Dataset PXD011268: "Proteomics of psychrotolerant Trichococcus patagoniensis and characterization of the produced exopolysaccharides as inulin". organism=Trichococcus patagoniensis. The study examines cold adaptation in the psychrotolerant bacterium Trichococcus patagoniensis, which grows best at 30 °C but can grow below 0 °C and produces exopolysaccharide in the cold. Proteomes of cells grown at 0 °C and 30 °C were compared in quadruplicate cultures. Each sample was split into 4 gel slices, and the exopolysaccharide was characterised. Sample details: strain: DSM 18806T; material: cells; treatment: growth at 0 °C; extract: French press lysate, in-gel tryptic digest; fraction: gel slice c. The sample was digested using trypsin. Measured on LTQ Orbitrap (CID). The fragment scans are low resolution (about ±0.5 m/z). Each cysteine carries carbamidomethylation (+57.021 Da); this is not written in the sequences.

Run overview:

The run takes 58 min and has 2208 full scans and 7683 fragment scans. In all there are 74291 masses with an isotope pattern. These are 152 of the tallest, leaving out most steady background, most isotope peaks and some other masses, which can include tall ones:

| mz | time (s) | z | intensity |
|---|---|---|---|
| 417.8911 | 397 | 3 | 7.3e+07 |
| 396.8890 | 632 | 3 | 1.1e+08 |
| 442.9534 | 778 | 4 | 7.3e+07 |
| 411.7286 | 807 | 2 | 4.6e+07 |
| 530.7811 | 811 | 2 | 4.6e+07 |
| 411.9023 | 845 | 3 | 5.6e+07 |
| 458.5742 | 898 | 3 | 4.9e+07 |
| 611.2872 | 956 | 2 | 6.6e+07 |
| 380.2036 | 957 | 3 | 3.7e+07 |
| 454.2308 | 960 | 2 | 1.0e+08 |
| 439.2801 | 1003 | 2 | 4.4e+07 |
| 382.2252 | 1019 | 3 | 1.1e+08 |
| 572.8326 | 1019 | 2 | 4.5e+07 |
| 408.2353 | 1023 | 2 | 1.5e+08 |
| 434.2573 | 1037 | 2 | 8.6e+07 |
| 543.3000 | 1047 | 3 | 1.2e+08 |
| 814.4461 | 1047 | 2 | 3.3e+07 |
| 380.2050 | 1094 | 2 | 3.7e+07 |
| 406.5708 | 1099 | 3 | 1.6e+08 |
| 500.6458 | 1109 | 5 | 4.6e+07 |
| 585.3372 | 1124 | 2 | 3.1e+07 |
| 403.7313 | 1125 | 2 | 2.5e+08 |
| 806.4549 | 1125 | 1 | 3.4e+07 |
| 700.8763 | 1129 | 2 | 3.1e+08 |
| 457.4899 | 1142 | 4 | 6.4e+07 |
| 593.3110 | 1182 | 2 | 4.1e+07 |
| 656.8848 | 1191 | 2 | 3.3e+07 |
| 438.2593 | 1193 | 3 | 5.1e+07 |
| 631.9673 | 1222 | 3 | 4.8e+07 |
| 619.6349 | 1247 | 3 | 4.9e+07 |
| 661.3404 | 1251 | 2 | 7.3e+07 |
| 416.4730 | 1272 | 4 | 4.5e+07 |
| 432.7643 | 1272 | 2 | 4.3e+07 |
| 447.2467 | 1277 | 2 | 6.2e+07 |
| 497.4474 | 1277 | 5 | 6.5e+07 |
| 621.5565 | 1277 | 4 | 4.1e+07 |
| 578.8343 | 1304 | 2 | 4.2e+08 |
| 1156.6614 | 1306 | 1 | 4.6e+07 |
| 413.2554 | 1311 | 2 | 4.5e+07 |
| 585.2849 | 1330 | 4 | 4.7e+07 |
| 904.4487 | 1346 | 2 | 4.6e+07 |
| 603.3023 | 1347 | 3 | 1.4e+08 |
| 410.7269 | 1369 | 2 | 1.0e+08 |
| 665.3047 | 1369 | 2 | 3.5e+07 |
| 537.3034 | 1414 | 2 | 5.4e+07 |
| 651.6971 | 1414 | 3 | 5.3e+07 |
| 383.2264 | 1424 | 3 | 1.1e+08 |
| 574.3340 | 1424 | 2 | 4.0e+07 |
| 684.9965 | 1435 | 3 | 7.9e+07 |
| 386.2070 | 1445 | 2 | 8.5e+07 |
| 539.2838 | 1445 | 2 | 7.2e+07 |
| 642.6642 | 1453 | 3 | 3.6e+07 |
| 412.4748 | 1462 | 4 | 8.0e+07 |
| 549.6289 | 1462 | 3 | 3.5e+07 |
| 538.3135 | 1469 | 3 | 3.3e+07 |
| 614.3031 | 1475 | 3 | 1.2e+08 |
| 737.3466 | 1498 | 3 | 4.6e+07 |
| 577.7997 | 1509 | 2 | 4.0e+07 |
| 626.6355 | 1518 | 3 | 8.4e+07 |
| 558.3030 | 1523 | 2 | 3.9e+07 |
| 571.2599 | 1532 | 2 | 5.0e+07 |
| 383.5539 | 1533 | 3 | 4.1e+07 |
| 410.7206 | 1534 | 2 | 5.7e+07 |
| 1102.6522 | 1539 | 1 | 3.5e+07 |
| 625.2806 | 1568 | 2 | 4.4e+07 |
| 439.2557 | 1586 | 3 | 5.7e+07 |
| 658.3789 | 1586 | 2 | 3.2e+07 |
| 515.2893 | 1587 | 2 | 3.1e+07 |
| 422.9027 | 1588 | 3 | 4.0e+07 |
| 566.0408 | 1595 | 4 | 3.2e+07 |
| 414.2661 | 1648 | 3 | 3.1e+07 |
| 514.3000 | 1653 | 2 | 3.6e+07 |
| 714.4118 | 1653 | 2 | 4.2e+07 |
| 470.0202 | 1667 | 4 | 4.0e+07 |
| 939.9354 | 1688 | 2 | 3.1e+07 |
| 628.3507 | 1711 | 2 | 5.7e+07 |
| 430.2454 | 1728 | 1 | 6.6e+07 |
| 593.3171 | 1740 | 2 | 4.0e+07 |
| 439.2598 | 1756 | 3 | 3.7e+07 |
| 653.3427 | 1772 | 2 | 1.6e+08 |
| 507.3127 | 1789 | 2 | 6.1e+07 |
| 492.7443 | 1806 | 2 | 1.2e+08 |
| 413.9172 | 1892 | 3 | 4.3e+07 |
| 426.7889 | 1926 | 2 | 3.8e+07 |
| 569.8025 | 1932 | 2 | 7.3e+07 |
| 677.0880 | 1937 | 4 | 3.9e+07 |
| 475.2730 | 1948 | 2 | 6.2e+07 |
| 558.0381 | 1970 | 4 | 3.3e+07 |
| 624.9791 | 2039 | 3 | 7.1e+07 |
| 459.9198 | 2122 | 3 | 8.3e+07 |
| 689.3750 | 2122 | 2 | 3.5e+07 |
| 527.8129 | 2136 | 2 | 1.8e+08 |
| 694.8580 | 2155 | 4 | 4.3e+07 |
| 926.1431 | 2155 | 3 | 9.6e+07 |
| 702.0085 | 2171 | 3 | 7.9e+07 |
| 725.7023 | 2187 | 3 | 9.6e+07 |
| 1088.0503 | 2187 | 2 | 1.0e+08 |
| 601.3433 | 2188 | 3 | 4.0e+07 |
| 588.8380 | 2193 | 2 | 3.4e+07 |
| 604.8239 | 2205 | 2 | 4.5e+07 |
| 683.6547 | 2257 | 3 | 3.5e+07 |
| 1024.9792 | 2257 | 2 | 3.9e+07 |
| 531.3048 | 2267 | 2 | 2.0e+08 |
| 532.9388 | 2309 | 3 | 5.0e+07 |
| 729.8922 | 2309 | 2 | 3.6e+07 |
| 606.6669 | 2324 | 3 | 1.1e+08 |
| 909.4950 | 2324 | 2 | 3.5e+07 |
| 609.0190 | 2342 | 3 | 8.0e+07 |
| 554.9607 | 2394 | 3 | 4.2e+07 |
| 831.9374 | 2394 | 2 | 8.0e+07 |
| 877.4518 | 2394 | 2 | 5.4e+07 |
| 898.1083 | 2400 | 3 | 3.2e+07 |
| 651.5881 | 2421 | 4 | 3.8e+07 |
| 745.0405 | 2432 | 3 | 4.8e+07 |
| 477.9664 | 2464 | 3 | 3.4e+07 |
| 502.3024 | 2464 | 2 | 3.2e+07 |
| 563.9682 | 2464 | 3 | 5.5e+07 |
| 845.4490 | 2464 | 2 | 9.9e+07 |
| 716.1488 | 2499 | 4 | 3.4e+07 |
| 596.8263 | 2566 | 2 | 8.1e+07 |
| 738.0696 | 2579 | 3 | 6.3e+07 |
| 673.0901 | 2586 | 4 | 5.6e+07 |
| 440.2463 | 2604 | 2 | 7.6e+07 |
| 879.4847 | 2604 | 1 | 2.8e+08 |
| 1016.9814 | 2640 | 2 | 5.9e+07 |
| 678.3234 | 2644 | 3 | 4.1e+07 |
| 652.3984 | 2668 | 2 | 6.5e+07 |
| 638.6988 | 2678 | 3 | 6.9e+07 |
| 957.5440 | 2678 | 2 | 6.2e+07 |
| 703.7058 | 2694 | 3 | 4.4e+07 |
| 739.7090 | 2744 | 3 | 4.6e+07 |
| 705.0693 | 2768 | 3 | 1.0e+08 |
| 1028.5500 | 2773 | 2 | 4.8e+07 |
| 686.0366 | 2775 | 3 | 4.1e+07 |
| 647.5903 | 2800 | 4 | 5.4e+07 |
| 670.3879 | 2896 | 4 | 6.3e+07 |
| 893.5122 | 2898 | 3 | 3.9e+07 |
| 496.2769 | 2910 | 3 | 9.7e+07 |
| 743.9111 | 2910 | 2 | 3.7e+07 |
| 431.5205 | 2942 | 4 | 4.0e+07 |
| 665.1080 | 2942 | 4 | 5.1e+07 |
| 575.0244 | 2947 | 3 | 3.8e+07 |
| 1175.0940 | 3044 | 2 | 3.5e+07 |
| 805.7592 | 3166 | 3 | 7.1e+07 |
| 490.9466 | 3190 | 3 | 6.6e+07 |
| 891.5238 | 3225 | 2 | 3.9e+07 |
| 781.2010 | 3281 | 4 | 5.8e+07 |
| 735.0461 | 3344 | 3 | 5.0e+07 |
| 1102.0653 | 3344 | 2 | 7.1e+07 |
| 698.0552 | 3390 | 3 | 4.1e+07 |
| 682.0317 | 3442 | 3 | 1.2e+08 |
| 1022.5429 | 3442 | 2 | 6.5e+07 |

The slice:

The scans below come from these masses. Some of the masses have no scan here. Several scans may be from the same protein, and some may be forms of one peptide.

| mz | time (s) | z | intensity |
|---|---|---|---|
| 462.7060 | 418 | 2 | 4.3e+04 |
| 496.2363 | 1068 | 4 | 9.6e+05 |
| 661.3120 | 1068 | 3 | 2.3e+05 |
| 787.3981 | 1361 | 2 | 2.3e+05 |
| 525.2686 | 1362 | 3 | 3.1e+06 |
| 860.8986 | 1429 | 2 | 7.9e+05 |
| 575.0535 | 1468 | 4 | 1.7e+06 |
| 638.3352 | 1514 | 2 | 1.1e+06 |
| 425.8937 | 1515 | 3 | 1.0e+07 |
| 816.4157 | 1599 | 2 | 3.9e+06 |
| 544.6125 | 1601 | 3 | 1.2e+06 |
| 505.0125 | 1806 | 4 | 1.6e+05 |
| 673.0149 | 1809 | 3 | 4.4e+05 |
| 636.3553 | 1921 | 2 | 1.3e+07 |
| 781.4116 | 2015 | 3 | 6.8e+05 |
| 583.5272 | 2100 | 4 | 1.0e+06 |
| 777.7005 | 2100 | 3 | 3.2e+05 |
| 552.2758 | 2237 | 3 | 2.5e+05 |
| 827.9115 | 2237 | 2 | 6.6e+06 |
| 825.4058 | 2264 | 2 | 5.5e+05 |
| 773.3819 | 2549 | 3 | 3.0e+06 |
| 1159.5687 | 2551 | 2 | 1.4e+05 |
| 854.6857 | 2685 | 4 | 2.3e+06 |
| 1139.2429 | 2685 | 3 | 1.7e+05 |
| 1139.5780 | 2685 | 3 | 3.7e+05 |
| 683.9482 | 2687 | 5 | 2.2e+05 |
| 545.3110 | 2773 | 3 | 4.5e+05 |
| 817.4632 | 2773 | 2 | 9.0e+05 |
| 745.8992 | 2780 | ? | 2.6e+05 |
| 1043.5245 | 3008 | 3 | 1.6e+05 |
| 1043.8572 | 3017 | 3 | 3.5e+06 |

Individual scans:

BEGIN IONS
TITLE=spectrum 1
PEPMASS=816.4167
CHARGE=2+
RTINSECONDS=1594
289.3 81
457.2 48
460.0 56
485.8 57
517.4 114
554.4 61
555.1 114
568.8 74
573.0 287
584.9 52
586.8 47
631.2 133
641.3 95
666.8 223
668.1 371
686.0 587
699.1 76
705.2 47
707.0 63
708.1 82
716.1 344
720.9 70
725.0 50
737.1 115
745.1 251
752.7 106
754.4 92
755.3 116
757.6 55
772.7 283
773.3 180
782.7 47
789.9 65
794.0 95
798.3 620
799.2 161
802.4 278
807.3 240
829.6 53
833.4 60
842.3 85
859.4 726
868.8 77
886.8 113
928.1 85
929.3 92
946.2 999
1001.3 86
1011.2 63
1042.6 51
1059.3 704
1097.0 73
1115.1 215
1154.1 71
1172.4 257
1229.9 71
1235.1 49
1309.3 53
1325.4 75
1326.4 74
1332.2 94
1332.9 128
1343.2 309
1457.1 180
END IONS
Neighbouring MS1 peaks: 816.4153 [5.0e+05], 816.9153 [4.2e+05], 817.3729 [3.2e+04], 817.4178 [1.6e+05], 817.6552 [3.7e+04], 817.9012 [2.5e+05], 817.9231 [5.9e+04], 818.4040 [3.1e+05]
Identified fragments: 631.2 [y5]; 745.1 [y6 +N]; 859.4 [y8 +GG]; 946.2 [y9 +S]; 1059.3 [y10 +I]; 1172.4 [y11 +I]; 586.8 [y11++]; 666.8 [y12++ +C]; 716.1 [y13++ +V]; 460.0 [b4]; 573.0 [b5 +I]; 686.0 [b6 +I]; 773.3 [b7 +S]; 1001.3 [b10 +GGN]; 1343.2 [b13 +NDI]; 842.3 [y8-NH3]; 929.3 [y9-NH3]; 555.1 [b5-H2O]; 668.1 [b6-H2O]; 755.3 [b7-H2O]; 1325.4 [b13-H2O]; 802.4 [y7 or a8]; 807.3 [precursor-H2O++]
Hits:
1) TVVCIISGGNNDINR 99%

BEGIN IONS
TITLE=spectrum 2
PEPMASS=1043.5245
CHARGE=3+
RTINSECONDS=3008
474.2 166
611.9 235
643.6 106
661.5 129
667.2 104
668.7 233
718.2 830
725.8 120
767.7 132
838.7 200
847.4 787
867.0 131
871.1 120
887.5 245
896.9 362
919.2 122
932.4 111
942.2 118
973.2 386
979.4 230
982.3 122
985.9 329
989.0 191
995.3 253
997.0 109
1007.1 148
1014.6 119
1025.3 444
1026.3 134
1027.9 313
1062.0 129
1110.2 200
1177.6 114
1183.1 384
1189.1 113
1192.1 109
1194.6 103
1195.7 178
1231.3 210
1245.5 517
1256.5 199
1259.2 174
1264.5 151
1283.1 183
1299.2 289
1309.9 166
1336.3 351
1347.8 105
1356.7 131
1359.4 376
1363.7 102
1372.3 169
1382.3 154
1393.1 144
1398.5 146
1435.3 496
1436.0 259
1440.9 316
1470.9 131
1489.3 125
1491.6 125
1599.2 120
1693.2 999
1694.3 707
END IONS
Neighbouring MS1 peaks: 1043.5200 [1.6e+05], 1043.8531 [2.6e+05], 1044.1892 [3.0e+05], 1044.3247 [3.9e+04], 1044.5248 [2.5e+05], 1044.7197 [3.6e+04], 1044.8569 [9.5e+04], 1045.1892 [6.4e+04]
Identified fragments: 1183.1 [y10]; 847.4 [y15++]; 896.9 [y16++ +V]; 1231.3 [y22++]; 997.0 [b8]; 1110.2 [b9 +I]; 1336.3 [b11 +LL]; 668.7 [b11++]; 1435.3 [b12 +V]; 718.2 [b12++]; 973.2 [b17++]; 1189.1 [b21++]; 1245.5 [b22++ +I]; 1359.4 [b24++ +DL]; 1440.9 [b25++ +Y]; 1491.6 [b26++ +T]; 1264.5 [y11-H2O]
Hits:
1) HCQQNVDDILLVPEGQVCGTIIDLYTK 99%

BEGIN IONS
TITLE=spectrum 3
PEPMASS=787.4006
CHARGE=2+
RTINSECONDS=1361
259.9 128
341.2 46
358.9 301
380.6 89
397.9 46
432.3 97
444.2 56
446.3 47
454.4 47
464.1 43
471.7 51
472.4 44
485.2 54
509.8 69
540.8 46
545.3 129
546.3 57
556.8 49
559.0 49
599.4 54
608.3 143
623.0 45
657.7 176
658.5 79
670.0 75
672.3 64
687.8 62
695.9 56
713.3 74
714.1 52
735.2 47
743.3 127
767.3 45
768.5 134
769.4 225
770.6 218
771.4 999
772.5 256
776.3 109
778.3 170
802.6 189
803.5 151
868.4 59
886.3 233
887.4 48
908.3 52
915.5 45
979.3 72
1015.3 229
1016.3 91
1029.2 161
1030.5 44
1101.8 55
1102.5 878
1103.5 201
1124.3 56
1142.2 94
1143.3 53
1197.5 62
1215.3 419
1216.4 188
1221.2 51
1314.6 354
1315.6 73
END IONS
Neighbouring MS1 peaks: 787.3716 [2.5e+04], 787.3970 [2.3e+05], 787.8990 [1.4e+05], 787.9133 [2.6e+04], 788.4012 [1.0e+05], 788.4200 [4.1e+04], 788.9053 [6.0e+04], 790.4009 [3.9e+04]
Identified fragments: 432.3 [y3 +KER]; 545.3 [y4 +I]; 771.4 [y6 +PE]; 886.3 [y7 +D]; 1015.3 [y8 +E]; 1102.5 [y9 +S]; 1215.3 [y10 +L]; 608.3 [y10++]; 1314.6 [y11 +V]; 657.7 [y11++]; 259.9 [b2 +MQ]; 358.9 [b3 +V]; 559.0 [b5 +LS]; 1029.2 [b9]; 1142.2 [b10 +I]; 868.4 [y7-H2O]; 1197.5 [y10-H2O]; 341.2 [b3-H2O]; 1124.3 [b10-H2O]; 444.2 [a4]; 778.3 [precursor-H2O++]; 546.3 [y4 13C]; 772.5 [y6 13C]; 887.4 [y7 13C]; 1016.3 [y8 13C]; 1103.5 [y9 13C]; 1143.3 [b10 13C]; 1216.4 [y10 13C]; 1315.6 [y11 13C]
Hits:
1) MQVLSEDPEIKER 99%

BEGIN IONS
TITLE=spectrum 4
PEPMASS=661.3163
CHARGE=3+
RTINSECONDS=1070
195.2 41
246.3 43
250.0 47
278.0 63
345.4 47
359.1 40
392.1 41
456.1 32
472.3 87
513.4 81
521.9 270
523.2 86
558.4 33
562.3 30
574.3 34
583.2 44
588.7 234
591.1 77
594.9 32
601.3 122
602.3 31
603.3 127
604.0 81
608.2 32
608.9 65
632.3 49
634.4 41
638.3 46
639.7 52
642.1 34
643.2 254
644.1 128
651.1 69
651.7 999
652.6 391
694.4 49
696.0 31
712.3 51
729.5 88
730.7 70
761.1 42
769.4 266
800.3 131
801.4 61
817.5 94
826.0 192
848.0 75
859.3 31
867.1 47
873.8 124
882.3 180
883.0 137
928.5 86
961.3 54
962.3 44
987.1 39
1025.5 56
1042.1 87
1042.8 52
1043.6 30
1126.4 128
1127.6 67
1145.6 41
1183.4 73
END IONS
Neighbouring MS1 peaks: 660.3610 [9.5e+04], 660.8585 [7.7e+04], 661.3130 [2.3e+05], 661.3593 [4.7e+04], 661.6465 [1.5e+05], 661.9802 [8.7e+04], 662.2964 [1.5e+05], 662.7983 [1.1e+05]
Identified fragments: 523.2 [y4]; 638.3 [y5 +D]; 562.3 [y9++]; 712.3 [y11++ +HY]; 769.4 [y12++ +N]; 513.4 [y12+++]; 826.0 [y13++ +I]; 882.3 [y14++ +L]; 588.7 [y14+++]; 859.3 [b7]; 558.4 [b9++ +KQ]; 603.3 [b15+++]
Hits:
1) SMLINHYKQNDDYQGR 99%

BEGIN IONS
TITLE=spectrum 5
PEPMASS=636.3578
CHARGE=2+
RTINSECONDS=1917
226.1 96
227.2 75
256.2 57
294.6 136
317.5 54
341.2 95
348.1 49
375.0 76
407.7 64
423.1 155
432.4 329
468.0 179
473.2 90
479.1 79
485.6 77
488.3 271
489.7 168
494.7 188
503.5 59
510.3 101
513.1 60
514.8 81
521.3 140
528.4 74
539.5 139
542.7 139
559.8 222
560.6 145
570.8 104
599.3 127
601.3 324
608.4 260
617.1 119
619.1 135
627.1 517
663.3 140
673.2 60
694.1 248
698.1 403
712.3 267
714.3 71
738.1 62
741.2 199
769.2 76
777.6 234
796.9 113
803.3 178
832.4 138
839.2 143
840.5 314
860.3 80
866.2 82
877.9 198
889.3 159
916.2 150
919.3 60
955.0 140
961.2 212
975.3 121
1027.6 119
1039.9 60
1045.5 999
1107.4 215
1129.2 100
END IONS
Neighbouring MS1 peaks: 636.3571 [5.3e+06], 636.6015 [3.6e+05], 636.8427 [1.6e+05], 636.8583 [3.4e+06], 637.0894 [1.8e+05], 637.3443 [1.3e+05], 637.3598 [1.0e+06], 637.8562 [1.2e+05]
Identified fragments: 432.4 [y4]; 503.5 [y5 +A]; 673.2 [y7 +LG]; 889.3 [y9 +ES]; 1045.5 [y11 +GV]; 599.3 [b6]; 712.3 [b7 +L]; 769.2 [b8 +G]; 840.5 [b9 +A]; 919.3 [b10-H2O]; 256.2 [a3]; 627.1 [precursor-H2O++]
Hits:
1) IIGVESLGAPGMK 99%

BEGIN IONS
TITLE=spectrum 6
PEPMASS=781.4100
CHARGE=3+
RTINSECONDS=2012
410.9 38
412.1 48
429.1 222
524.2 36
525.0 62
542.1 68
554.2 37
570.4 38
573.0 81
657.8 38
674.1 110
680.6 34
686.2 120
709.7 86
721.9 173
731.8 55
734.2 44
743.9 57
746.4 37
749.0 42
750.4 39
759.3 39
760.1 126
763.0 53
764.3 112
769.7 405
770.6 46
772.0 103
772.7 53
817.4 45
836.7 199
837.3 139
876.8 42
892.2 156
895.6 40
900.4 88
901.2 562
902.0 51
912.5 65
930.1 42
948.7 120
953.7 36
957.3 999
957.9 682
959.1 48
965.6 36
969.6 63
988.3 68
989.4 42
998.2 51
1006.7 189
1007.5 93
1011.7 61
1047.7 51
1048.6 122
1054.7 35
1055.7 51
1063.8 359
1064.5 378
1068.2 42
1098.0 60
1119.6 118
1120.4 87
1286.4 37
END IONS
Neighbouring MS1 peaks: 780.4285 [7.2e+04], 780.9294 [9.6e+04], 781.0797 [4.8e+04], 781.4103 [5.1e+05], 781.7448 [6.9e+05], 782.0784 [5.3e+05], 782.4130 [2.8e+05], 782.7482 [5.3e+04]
Identified fragments: 573.0 [y10++]; 657.8 [y12++ +GI]; 686.2 [y13++ +G]; 721.9 [y14++ +A]; 837.3 [y16++ +TE]; 901.2 [y17++ +Q]; 957.3 [y18++ +I]; 1064.5 [y20++ +NV]; 709.7 [y20+++]; 429.1 [b4]; 900.4 [b8]; 892.2 [y17-H2O++]; 948.7 [y18-H2O++]; 524.2 [b5-H2O]
Hits:
1) NTNVIQTEAGGITQHIGAYQVK 90%

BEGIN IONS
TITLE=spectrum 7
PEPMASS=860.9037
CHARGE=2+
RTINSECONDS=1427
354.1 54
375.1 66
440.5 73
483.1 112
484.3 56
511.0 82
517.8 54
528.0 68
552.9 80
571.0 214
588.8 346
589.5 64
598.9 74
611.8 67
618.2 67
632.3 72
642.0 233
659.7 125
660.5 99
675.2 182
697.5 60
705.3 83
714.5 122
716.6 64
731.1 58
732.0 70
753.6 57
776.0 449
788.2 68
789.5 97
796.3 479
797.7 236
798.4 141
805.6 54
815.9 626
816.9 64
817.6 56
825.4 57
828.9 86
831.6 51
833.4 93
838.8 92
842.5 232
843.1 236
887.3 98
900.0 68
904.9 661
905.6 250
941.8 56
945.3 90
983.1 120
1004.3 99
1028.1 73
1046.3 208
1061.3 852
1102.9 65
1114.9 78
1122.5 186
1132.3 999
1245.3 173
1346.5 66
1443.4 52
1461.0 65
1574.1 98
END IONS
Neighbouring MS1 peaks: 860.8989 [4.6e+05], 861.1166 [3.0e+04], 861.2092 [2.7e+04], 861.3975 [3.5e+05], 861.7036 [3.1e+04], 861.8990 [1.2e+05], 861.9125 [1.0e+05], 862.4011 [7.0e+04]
Identified fragments: 618.2 [y5]; 675.2 [y6 +G]; 776.0 [y7 +T]; 904.9 [y8 +E]; 1004.3 [y9 +V]; 1061.3 [y10 +G]; 1132.3 [y11 +A]; 1245.3 [y12 +I]; 588.8 [b6]; 815.9 [b9 +AGV]; 945.3 [b10 +E]; 1046.3 [b11 +T]; 887.3 [y8-H2O]; 571.0 [b6-H2O]; 642.0 [b7-H2O]; 632.3 [a7]; 788.2 [a9]; 816.9 [b9 13C]
Hits:
1) GSDDTIAGVETGNEDLK 99%

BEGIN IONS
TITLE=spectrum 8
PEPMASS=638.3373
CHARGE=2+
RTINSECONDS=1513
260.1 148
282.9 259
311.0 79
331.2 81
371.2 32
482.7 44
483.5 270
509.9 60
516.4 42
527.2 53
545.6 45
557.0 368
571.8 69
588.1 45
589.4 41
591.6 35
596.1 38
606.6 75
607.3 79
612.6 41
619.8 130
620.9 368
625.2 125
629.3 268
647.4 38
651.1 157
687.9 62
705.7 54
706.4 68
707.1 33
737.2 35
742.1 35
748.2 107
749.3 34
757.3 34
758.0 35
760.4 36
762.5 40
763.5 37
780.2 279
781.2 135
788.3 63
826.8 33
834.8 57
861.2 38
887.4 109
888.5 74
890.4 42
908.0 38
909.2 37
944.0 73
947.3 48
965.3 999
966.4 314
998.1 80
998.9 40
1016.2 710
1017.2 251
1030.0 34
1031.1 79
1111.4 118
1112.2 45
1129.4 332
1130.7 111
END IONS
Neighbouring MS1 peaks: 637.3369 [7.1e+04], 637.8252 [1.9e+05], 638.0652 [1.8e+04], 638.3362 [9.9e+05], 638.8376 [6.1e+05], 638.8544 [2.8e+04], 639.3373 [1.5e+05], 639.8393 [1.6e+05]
Identified fragments: 260.1 [y2 +IK]; 651.1 [y5 +YVE]; 780.2 [y6 +E]; 965.3 [y8 +GK]; 483.5 [y8++]; 557.0 [y9++ +F]; 311.0 [b2 +YF]; 625.2 [b5 +GKE]; 788.3 [b6 +Y]; 887.4 [b7 +V]; 1016.2 [b8 +E]; 1129.4 [b9 +I]; 890.4 [y7-H2O]; 947.3 [y8-H2O]; 607.3 [b5-H2O]; 1111.4 [b9-H2O]; 282.9 [a2]; 629.3 [precursor-H2O++]; 781.2 [y6 13C]; 888.5 [b7 13C]; 966.4 [y8 13C]; 1017.2 [b8 13C]; 1112.2 [b9-H2O 13C]
Hits:
1) YFGKEYVEIK 99%

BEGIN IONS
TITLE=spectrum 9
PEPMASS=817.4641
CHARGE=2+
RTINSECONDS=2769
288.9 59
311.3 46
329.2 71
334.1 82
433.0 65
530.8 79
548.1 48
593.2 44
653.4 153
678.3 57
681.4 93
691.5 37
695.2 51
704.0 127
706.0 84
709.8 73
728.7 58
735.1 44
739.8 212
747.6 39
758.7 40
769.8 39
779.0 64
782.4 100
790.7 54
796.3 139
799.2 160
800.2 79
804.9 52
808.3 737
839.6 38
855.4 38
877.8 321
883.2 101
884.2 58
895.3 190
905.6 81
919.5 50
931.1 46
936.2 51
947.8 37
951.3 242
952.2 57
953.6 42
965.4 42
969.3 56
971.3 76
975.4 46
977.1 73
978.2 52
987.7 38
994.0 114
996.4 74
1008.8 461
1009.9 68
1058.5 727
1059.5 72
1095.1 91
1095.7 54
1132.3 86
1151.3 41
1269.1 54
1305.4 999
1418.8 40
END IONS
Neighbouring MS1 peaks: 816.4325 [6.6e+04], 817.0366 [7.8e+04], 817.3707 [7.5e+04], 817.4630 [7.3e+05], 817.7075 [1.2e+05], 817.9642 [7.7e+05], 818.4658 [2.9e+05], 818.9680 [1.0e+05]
Identified fragments: 681.4 [y7]; 782.4 [y8 +T]; 895.3 [y9 +L]; 1095.7 [y11 +TV]; 1305.4 [y13 +PI]; 653.4 [y13++]; 1418.8 [y14 +I]; 329.2 [b3 +QSI]; 953.6 [b9]; 311.3 [b3-H2O]; 808.3 [precursor-H2O++]
Hits:
1) QSIPITVLTGYLGSGK 90%

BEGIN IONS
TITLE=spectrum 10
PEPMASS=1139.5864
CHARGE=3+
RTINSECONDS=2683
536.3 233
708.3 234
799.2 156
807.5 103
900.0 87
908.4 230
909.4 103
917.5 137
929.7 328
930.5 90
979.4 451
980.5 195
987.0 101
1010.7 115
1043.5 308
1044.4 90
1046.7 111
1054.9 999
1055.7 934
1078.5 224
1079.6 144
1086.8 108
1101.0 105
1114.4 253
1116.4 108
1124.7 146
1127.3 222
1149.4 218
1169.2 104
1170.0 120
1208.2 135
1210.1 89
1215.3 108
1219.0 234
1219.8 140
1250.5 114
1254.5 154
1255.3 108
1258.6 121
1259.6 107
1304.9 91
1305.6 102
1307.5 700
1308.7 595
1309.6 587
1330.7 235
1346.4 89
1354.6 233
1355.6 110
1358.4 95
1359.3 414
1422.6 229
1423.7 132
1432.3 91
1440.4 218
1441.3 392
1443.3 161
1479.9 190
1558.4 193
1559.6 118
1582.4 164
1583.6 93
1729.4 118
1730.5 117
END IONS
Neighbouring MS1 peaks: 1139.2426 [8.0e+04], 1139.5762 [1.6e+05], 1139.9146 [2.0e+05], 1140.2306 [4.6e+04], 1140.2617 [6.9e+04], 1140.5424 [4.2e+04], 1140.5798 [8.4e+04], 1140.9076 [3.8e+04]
Identified fragments: 536.3 [y4]; 708.3 [y6 +GD]; 807.5 [y7 +V]; 908.4 [y8 +T]; 979.4 [y9 +A]; 1078.5 [y10 +V]; 1149.4 [y11 +A]; 1250.5 [y12 +T]; 1307.5 [y13 +G]; 1422.6 [y14 +D]; 929.7 [y17++ +KFC]; 1043.5 [y19++ +ID]; 1101.0 [y20++ +D]; 1208.2 [y22++ +LT]; 1258.6 [y23++ +T]; 1479.9 [y27++]; 1010.7 [y28+++ +A]; 1086.8 [y30+++ +LD]; 799.2 [b8]; 1114.4 [b11 +TTL]; 1330.7 [b13 +TD]; 917.5 [b17++]; 1054.9 [b19++ +CD]; 1170.0 [b22++ +GTA]; 1219.0 [b23++ +V]; 1254.5 [b24++ +A]; 1354.6 [b26++ +TV]; 1210.1 [b23-H2O++]; 987.0 [y18++ or y27+++]; 909.4 [y8 13C]; 980.5 [y9 13C]; 1079.6 [y10 13C]; 1308.7 [y13 13C]; 1423.7 [y14 13C]
Hits:
1) ASLDANKVTTLTDIDKFCDGTAVATVGDLTFR isolated at M+1 99%

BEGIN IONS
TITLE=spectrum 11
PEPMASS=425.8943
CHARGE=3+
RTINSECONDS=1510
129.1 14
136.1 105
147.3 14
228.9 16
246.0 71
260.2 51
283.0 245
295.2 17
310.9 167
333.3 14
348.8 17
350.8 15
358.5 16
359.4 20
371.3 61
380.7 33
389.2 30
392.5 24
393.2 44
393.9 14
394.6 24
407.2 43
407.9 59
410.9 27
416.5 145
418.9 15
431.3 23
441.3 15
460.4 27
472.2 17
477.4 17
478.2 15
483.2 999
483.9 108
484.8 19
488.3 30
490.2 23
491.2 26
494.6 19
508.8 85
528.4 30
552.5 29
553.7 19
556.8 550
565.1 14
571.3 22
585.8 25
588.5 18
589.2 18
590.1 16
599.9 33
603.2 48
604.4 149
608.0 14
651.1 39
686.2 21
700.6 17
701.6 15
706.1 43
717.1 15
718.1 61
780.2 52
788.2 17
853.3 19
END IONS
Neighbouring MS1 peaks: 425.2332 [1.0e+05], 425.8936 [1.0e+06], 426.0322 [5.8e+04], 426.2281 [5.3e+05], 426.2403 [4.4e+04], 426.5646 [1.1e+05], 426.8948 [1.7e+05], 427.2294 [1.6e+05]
The same neutral mass as scan 8, in a different charge state and at about the same time. Shared peaks include that scan's b2, y2, y6, y8++ and y9++.
Identified fragments: 260.2 [y2 +IK]; 389.2 [y3 +E]; 488.3 [y4 +V]; 780.2 [y6 +EY]; 483.2 [y8++ +GK]; 556.8 [y9++ +F]; 310.9 [b2 +YF]; 394.6 [b6++]; 508.8 [b8++ +VE]; 283.0 [a2]; 136.1 [Y immonium]
Hits:
1) YFGKEYVEIK 99%

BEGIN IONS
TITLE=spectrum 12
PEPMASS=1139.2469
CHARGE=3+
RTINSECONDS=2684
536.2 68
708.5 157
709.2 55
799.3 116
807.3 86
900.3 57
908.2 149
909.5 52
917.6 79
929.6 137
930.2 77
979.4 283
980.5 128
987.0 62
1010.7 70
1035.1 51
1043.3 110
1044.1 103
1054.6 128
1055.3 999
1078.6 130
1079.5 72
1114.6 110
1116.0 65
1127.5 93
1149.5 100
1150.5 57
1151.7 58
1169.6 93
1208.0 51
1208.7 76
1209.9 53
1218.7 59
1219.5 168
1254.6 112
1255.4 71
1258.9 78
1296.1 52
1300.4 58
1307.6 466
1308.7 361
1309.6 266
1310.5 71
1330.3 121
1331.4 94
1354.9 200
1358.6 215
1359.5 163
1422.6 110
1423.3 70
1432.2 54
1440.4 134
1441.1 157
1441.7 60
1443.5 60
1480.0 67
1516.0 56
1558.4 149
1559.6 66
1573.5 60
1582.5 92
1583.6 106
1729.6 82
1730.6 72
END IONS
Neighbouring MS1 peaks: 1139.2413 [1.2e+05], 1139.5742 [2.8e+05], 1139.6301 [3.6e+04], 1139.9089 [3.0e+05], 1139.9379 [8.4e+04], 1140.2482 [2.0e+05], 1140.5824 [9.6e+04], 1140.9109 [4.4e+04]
Identified fragments: 536.2 [y4]; 708.5 [y6 +GD]; 807.3 [y7 +V]; 908.2 [y8 +T]; 979.4 [y9 +A]; 1078.6 [y10 +V]; 1149.5 [y11 +A]; 1307.6 [y13 +GT]; 1422.6 [y14 +D]; 1582.5 [y15 +C]; 1729.6 [y16 +F]; 929.6 [y17++ +K]; 1043.3 [y19++ +ID]; 1151.7 [y21++ +TD]; 1208.0 [y22++ +L]; 1358.6 [y25++ +VTT]; 799.3 [b8]; 900.3 [b9 +T]; 1114.6 [b11 +TL]; 1443.5 [b14 +TDI]; 917.6 [b17++ +DKF]; 1055.3 [b19++ +CD]; 1169.6 [b22++ +GTA]; 1219.5 [b23++ +V]; 1254.6 [b24++ +A]; 1354.9 [b26++ +TV]; 1441.1 [b28++ +GD]; 1296.1 [b25-H2O++]; 980.5 [y9 13C]; 1079.5 [y10 13C]; 1150.5 [y11 13C]; 1308.7 [y13 13C]; 1583.6 [y15 13C]; 1730.6 [y16 13C]
Hits:
1) ASLDANKVTTLTDIDKFCDGTAVATVGDLTFR 99%

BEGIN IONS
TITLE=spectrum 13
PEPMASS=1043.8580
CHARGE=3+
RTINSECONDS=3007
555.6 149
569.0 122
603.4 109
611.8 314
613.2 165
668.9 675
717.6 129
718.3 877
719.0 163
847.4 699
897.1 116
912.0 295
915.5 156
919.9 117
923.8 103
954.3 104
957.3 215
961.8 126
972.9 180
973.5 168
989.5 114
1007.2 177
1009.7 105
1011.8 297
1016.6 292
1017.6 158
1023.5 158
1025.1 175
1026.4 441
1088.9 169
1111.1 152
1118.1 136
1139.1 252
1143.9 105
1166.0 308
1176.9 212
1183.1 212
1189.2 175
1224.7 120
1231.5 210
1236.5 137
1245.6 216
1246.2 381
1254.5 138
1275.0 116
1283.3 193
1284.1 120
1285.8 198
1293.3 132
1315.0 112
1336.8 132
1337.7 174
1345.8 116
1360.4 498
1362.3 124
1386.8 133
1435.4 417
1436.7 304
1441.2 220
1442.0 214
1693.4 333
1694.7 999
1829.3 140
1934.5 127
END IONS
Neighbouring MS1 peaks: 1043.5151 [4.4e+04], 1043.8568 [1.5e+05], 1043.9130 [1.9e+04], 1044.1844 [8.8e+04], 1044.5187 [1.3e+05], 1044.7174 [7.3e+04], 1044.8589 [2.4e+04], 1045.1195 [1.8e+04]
Identified fragments: 1183.1 [y10]; 1693.4 [y15]; 847.4 [y15++]; 897.1 [y16++ +V]; 1009.7 [y18++ +LL]; 555.6 [b9++]; 668.9 [b11++ +LL]; 1435.4 [b12 +V]; 718.3 [b12++]; 923.8 [b16++]; 973.5 [b17++ +V]; 1189.2 [b21++]; 1245.6 [b22++ +I]; 1441.2 [b25++ +DLY]
Hits:
1) HCQQNVDDILLVPEGQVCGTIIDLYTK isolated at M+1 90%

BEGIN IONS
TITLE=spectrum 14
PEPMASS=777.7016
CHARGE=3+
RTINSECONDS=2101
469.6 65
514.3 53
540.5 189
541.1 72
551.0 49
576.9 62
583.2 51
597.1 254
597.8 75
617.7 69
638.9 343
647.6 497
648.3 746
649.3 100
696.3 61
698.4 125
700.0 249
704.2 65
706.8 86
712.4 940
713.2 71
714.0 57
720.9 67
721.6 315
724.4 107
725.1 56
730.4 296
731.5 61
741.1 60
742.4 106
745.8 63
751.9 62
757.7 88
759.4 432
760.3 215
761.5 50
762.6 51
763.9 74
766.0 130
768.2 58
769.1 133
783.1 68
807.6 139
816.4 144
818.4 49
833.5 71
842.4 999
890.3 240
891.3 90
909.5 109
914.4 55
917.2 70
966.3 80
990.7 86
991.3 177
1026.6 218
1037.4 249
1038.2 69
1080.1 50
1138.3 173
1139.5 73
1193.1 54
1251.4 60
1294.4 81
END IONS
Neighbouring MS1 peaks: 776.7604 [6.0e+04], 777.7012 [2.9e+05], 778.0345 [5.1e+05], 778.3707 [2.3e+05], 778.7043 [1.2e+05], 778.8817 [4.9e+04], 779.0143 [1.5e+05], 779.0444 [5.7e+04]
Identified fragments: 551.0 [y4]; 648.3 [y5 +P]; 890.3 [y7 +IE]; 1037.4 [y8 +F]; 1138.3 [y9 +T]; 1251.4 [y10 +L]; 751.9 [y12++ +HN]; 816.4 [y13++ +E]; 909.5 [y15++ +AD]; 991.3 [y16++ +Y]; 1026.6 [y17++ +A]; 730.4 [y18+++ +H]; 514.3 [b5]; 700.0 [b7 +AD]; 966.3 [b9 +EH]; 540.5 [b10++ +N]; 597.1 [b11++ +L]; 1294.4 [b12 +T]; 647.6 [b12++]; 721.6 [b13++ +F]; 842.4 [b15++ +IE]; 638.9 [b12-H2O++]; 712.4 [b13-H2O++]; 649.3 [y5 13C]; 891.3 [y7 13C]; 1038.2 [y8 13C]
Hits:
1) AAHAYADEHNLTFIEPFNDR 99%

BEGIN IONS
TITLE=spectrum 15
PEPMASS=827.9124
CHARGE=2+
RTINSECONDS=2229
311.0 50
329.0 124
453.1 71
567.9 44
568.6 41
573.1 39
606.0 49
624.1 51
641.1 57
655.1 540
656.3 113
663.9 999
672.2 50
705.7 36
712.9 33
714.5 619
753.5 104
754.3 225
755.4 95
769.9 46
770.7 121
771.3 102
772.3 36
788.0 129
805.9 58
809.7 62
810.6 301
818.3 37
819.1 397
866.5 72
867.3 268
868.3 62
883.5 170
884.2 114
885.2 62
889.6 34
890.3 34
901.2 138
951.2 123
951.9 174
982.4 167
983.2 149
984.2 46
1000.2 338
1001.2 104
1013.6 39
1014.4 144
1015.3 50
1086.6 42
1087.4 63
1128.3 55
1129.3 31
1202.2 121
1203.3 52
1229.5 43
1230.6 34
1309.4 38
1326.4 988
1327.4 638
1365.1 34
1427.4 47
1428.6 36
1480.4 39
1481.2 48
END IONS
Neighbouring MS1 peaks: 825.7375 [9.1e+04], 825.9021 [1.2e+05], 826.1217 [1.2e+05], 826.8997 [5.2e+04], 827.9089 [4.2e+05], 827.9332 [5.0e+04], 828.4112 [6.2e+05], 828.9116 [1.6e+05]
Identified fragments: 453.1 [y3 +YDR]; 567.9 [y4 +D]; 655.1 [y5 +S]; 754.3 [y6 +V]; 867.3 [y7 +I]; 1014.4 [y8 +F]; 1128.3 [y9 +N]; 1229.5 [y10 +T]; 1326.4 [y11 +P]; 663.9 [y11++]; 1427.4 [y12 +T]; 714.5 [y12++]; 770.7 [y13++ +L]; 329.0 [b4]; 641.1 [b7 +PTN]; 788.0 [b8 +F]; 901.2 [b9 +I]; 1000.2 [b10 +V]; 1087.4 [b11 +S]; 1202.2 [b12 +D]; 1480.4 [b14 +YD]; 1309.4 [y11-NH3]; 311.0 [b4-H2O]; 624.1 [b7-NH3]; 884.2 [b9-NH3]; 982.4 [b10-H2O]; 819.1 [precursor-H2O++]; 656.3 [y5 13C]; 755.4 [y6 13C]; 868.3 [y7 13C]; 885.2 [b9-NH3 13C]; 1001.2 [b10 13C]; 1015.3 [y8 13C]; 1129.3 [y9 13C]; 1203.3 [b12 13C]; 1230.6 [y10 13C]; 1327.4 [y11 13C]
Hits:
1) GGLTPTNFIVSDYDR 99%

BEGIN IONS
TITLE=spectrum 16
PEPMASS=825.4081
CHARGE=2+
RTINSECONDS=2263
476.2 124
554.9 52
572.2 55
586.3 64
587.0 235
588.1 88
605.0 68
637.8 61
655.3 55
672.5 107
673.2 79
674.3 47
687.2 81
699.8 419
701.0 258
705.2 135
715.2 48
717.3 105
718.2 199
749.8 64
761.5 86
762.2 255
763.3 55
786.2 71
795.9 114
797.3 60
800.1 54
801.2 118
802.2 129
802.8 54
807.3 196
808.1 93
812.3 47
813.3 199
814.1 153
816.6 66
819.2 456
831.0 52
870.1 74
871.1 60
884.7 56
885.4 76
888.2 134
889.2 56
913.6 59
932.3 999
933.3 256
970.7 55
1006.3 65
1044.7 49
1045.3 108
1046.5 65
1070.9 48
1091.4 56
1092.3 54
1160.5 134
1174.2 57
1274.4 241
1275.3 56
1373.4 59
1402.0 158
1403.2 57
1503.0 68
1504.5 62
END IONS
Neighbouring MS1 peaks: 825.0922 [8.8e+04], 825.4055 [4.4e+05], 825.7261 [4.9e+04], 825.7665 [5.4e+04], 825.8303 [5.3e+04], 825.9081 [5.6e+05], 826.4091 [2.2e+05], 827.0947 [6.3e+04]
Identified fragments: 476.2 [y4]; 705.2 [y6 +ND]; 762.2 [y7 +G]; 819.2 [y8 +G]; 932.3 [y9 +L]; 1045.3 [y10 +I]; 1160.5 [y11 +D]; 1274.4 [y12 +N]; 637.8 [y12++]; 605.0 [b5]; 718.2 [b6 +I]; 888.2 [b8 +LG]; 801.2 [y8-H2O]; 802.2 [y8-NH3]; 587.0 [b5-H2O]; 813.3 [b7-H2O]; 687.2 [y6-H2O or y13++]; 763.3 [y7 13C]; 889.2 [b8 13C]; 933.3 [y9 13C]; 1046.5 [y10 13C]; 1275.3 [y12 13C]
Hits:
1) EFVNDILGGNDDITK 99%

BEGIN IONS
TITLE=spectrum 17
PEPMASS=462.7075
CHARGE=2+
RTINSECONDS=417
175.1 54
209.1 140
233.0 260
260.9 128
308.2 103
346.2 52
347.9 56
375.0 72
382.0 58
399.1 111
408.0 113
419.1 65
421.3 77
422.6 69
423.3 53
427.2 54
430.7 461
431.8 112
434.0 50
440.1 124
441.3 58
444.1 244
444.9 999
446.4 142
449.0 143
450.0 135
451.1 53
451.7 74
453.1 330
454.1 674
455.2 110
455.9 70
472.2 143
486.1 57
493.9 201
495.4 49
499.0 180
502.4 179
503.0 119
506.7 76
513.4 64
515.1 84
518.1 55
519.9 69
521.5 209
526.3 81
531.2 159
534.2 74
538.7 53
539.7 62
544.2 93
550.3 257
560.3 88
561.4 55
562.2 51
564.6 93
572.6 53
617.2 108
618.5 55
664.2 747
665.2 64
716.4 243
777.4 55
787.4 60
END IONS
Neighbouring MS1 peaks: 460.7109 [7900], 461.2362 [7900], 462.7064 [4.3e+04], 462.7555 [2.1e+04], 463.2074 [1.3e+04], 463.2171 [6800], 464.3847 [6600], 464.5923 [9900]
Identified fragments: 175.1 [y1 +R]; 550.3 [y4 +SCQ]; 664.2 [y5 +N]; 777.4 [y6 +I]; 260.9 [b2 +M[+15.9949]I]; 375.0 [b3 +N]; 444.1 [b4-H2O]; 233.0 [a2]; 444.9 [y3-H2O or b4-NH3]; 454.1 [precursor-H2O++]; 665.2 [y5 13C]
Hits:
1) M[+15.9949]INSCQR 90%

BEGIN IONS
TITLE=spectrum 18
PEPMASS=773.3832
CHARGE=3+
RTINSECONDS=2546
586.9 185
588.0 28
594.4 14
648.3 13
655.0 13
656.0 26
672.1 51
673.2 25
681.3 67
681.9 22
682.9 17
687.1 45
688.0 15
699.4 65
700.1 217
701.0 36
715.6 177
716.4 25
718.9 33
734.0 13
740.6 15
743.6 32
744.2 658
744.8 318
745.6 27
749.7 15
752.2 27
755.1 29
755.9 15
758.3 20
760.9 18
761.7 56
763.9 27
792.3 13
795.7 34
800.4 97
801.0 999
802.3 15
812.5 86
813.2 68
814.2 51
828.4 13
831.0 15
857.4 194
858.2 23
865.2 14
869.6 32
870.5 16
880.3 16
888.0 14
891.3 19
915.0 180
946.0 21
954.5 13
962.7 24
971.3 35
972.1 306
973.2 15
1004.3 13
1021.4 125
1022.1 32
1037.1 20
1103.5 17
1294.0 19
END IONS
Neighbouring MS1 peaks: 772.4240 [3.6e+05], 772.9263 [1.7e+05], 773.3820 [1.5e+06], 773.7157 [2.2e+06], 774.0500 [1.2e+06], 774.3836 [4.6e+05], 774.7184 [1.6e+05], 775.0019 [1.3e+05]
Identified fragments: 715.6 [y12++]; 744.2 [y13++ +G]; 801.0 [y14++ +L]; 857.4 [y15++ +I]; 915.0 [y16++ +D]; 972.1 [y17++ +N]; 1021.4 [y18++ +V]
Hits:
1) EFVNDILGGNDDITKFEYTK 90%

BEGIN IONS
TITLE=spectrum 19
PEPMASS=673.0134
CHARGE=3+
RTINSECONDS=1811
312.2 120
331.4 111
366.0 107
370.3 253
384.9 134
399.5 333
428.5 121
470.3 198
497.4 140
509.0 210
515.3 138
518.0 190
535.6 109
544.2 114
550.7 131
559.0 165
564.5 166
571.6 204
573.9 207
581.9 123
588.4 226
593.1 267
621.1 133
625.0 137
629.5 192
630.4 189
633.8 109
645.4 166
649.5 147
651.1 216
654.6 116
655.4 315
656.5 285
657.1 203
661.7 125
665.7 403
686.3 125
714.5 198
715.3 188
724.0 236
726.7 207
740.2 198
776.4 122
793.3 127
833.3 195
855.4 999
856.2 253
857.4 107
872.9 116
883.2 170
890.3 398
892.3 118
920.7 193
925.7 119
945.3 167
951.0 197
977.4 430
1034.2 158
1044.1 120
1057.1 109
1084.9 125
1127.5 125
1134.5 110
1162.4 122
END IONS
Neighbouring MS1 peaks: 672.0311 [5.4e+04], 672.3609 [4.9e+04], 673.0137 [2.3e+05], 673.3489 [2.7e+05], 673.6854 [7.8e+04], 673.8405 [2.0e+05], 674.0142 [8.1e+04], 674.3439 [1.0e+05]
Identified fragments: 645.4 [y5]; 855.4 [y7 +PI]; 1127.5 [y10 +SGQ]; 564.5 [y10++]; 593.1 [y11++ +G]; 724.0 [y13++ +DF]; 686.3 [b5]; 833.3 [b6 +F]; 890.3 [b7 +G]; 977.4 [b8 +S]; 518.0 [b9++ +G]; 1162.4 [b10 +Q]; 581.9 [b10++ or b15+++]; 856.2 [y7 13C]
Hits:
1) RIWDDFGSGQPIVDRQK 98%

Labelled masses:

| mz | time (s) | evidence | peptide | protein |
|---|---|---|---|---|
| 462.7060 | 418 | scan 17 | M[+15.9949]INSCQR | Branched-chain-amino-acid aminotransferase (A0A2T5I8S7) |
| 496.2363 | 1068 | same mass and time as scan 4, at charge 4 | SMLINHYKQNDDYQGR | Putative Zn-dependent peptidase (A0A2T5ILG3) |
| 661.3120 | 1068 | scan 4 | SMLINHYKQNDDYQGR | Putative Zn-dependent peptidase (A0A2T5ILG3) |
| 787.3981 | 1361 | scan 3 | MQVLSEDPEIKER | G3E family GTPase (A0A2T5IQ05) |
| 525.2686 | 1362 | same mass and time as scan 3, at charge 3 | MQVLSEDPEIKER | G3E family GTPase (A0A2T5IQ05) |
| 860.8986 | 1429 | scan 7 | GSDDTIAGVETGNEDLK | Putative hemin transport system permease protein HrtB (A0A2T5ILE9) |
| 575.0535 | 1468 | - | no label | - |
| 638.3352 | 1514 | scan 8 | YFGKEYVEIK | ilvA |
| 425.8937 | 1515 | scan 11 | YFGKEYVEIK | ilvA |
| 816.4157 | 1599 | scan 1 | TVVCIISGGNNDINR | ilvA |
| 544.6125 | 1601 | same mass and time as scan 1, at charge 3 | TVVCIISGGNNDINR | ilvA |
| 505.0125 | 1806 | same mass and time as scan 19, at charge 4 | RIWDDFGSGQPIVDRQK | G3E family GTPase (A0A2T5IQ05) |
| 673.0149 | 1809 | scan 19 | RIWDDFGSGQPIVDRQK | G3E family GTPase (A0A2T5IQ05) |
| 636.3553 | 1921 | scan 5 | IIGVESLGAPGMK | ilvA |
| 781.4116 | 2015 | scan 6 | NTNVIQTEAGGITQHIGAYQVK | infB |
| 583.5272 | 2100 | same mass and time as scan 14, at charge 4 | AAHAYADEHNLTFIEPFNDR | ilvA |
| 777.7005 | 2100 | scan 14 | AAHAYADEHNLTFIEPFNDR | ilvA |
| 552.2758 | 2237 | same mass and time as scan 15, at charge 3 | GGLTPTNFIVSDYDR | Branched-chain-amino-acid aminotransferase (A0A2T5I8S7) |
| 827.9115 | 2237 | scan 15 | GGLTPTNFIVSDYDR | Branched-chain-amino-acid aminotransferase (A0A2T5I8S7) |
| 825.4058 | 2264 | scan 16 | EFVNDILGGNDDITK | ilvA |
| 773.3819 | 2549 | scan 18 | EFVNDILGGNDDITKFEYTK | ilvA |
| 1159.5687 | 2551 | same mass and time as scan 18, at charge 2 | EFVNDILGGNDDITKFEYTK | ilvA |
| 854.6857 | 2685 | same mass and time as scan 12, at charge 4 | ASLDANKVTTLTDIDKFCDGTAVATVGDLTFR | ilvA |
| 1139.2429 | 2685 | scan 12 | ASLDANKVTTLTDIDKFCDGTAVATVGDLTFR | ilvA |
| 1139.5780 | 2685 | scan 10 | ASLDANKVTTLTDIDKFCDGTAVATVGDLTFR isolated at M+1 | ilvA |
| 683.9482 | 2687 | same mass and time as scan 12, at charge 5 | ASLDANKVTTLTDIDKFCDGTAVATVGDLTFR | ilvA |
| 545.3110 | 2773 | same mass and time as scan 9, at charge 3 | QSIPITVLTGYLGSGK | G3E family GTPase (A0A2T5IQ05) |
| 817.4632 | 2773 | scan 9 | QSIPITVLTGYLGSGK | G3E family GTPase (A0A2T5IQ05) |
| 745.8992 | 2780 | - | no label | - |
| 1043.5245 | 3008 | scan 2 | HCQQNVDDILLVPEGQVCGTIIDLYTK | ilvA |
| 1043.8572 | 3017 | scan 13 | HCQQNVDDILLVPEGQVCGTIIDLYTK isolated at M+1 | ilvA |

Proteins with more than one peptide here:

- Scans 1, 2, 5, 8, 10, 11, 12, 13, 14, 16 and 18: 8 peptides of L-threonine dehydratase (ilvA, A0A2T5IKX1). These scans cover residues 116-125, 137-156, 209-280, 307-321 and 352-371 of its 420 residues.
- Scans 3, 9 and 19: 3 peptides of G3E family GTPase (C8U37_10210, A0A2T5IQ05). These scans cover residues 3-18, 140-156 and 331-343 of its 399 residues.
- Scans 15 and 17: 2 peptides of Branched-chain-amino-acid aminotransferase (C8U37_1301, A0A2T5I8S7). These scans cover residues 92-98 and 169-183 of its 349 residues.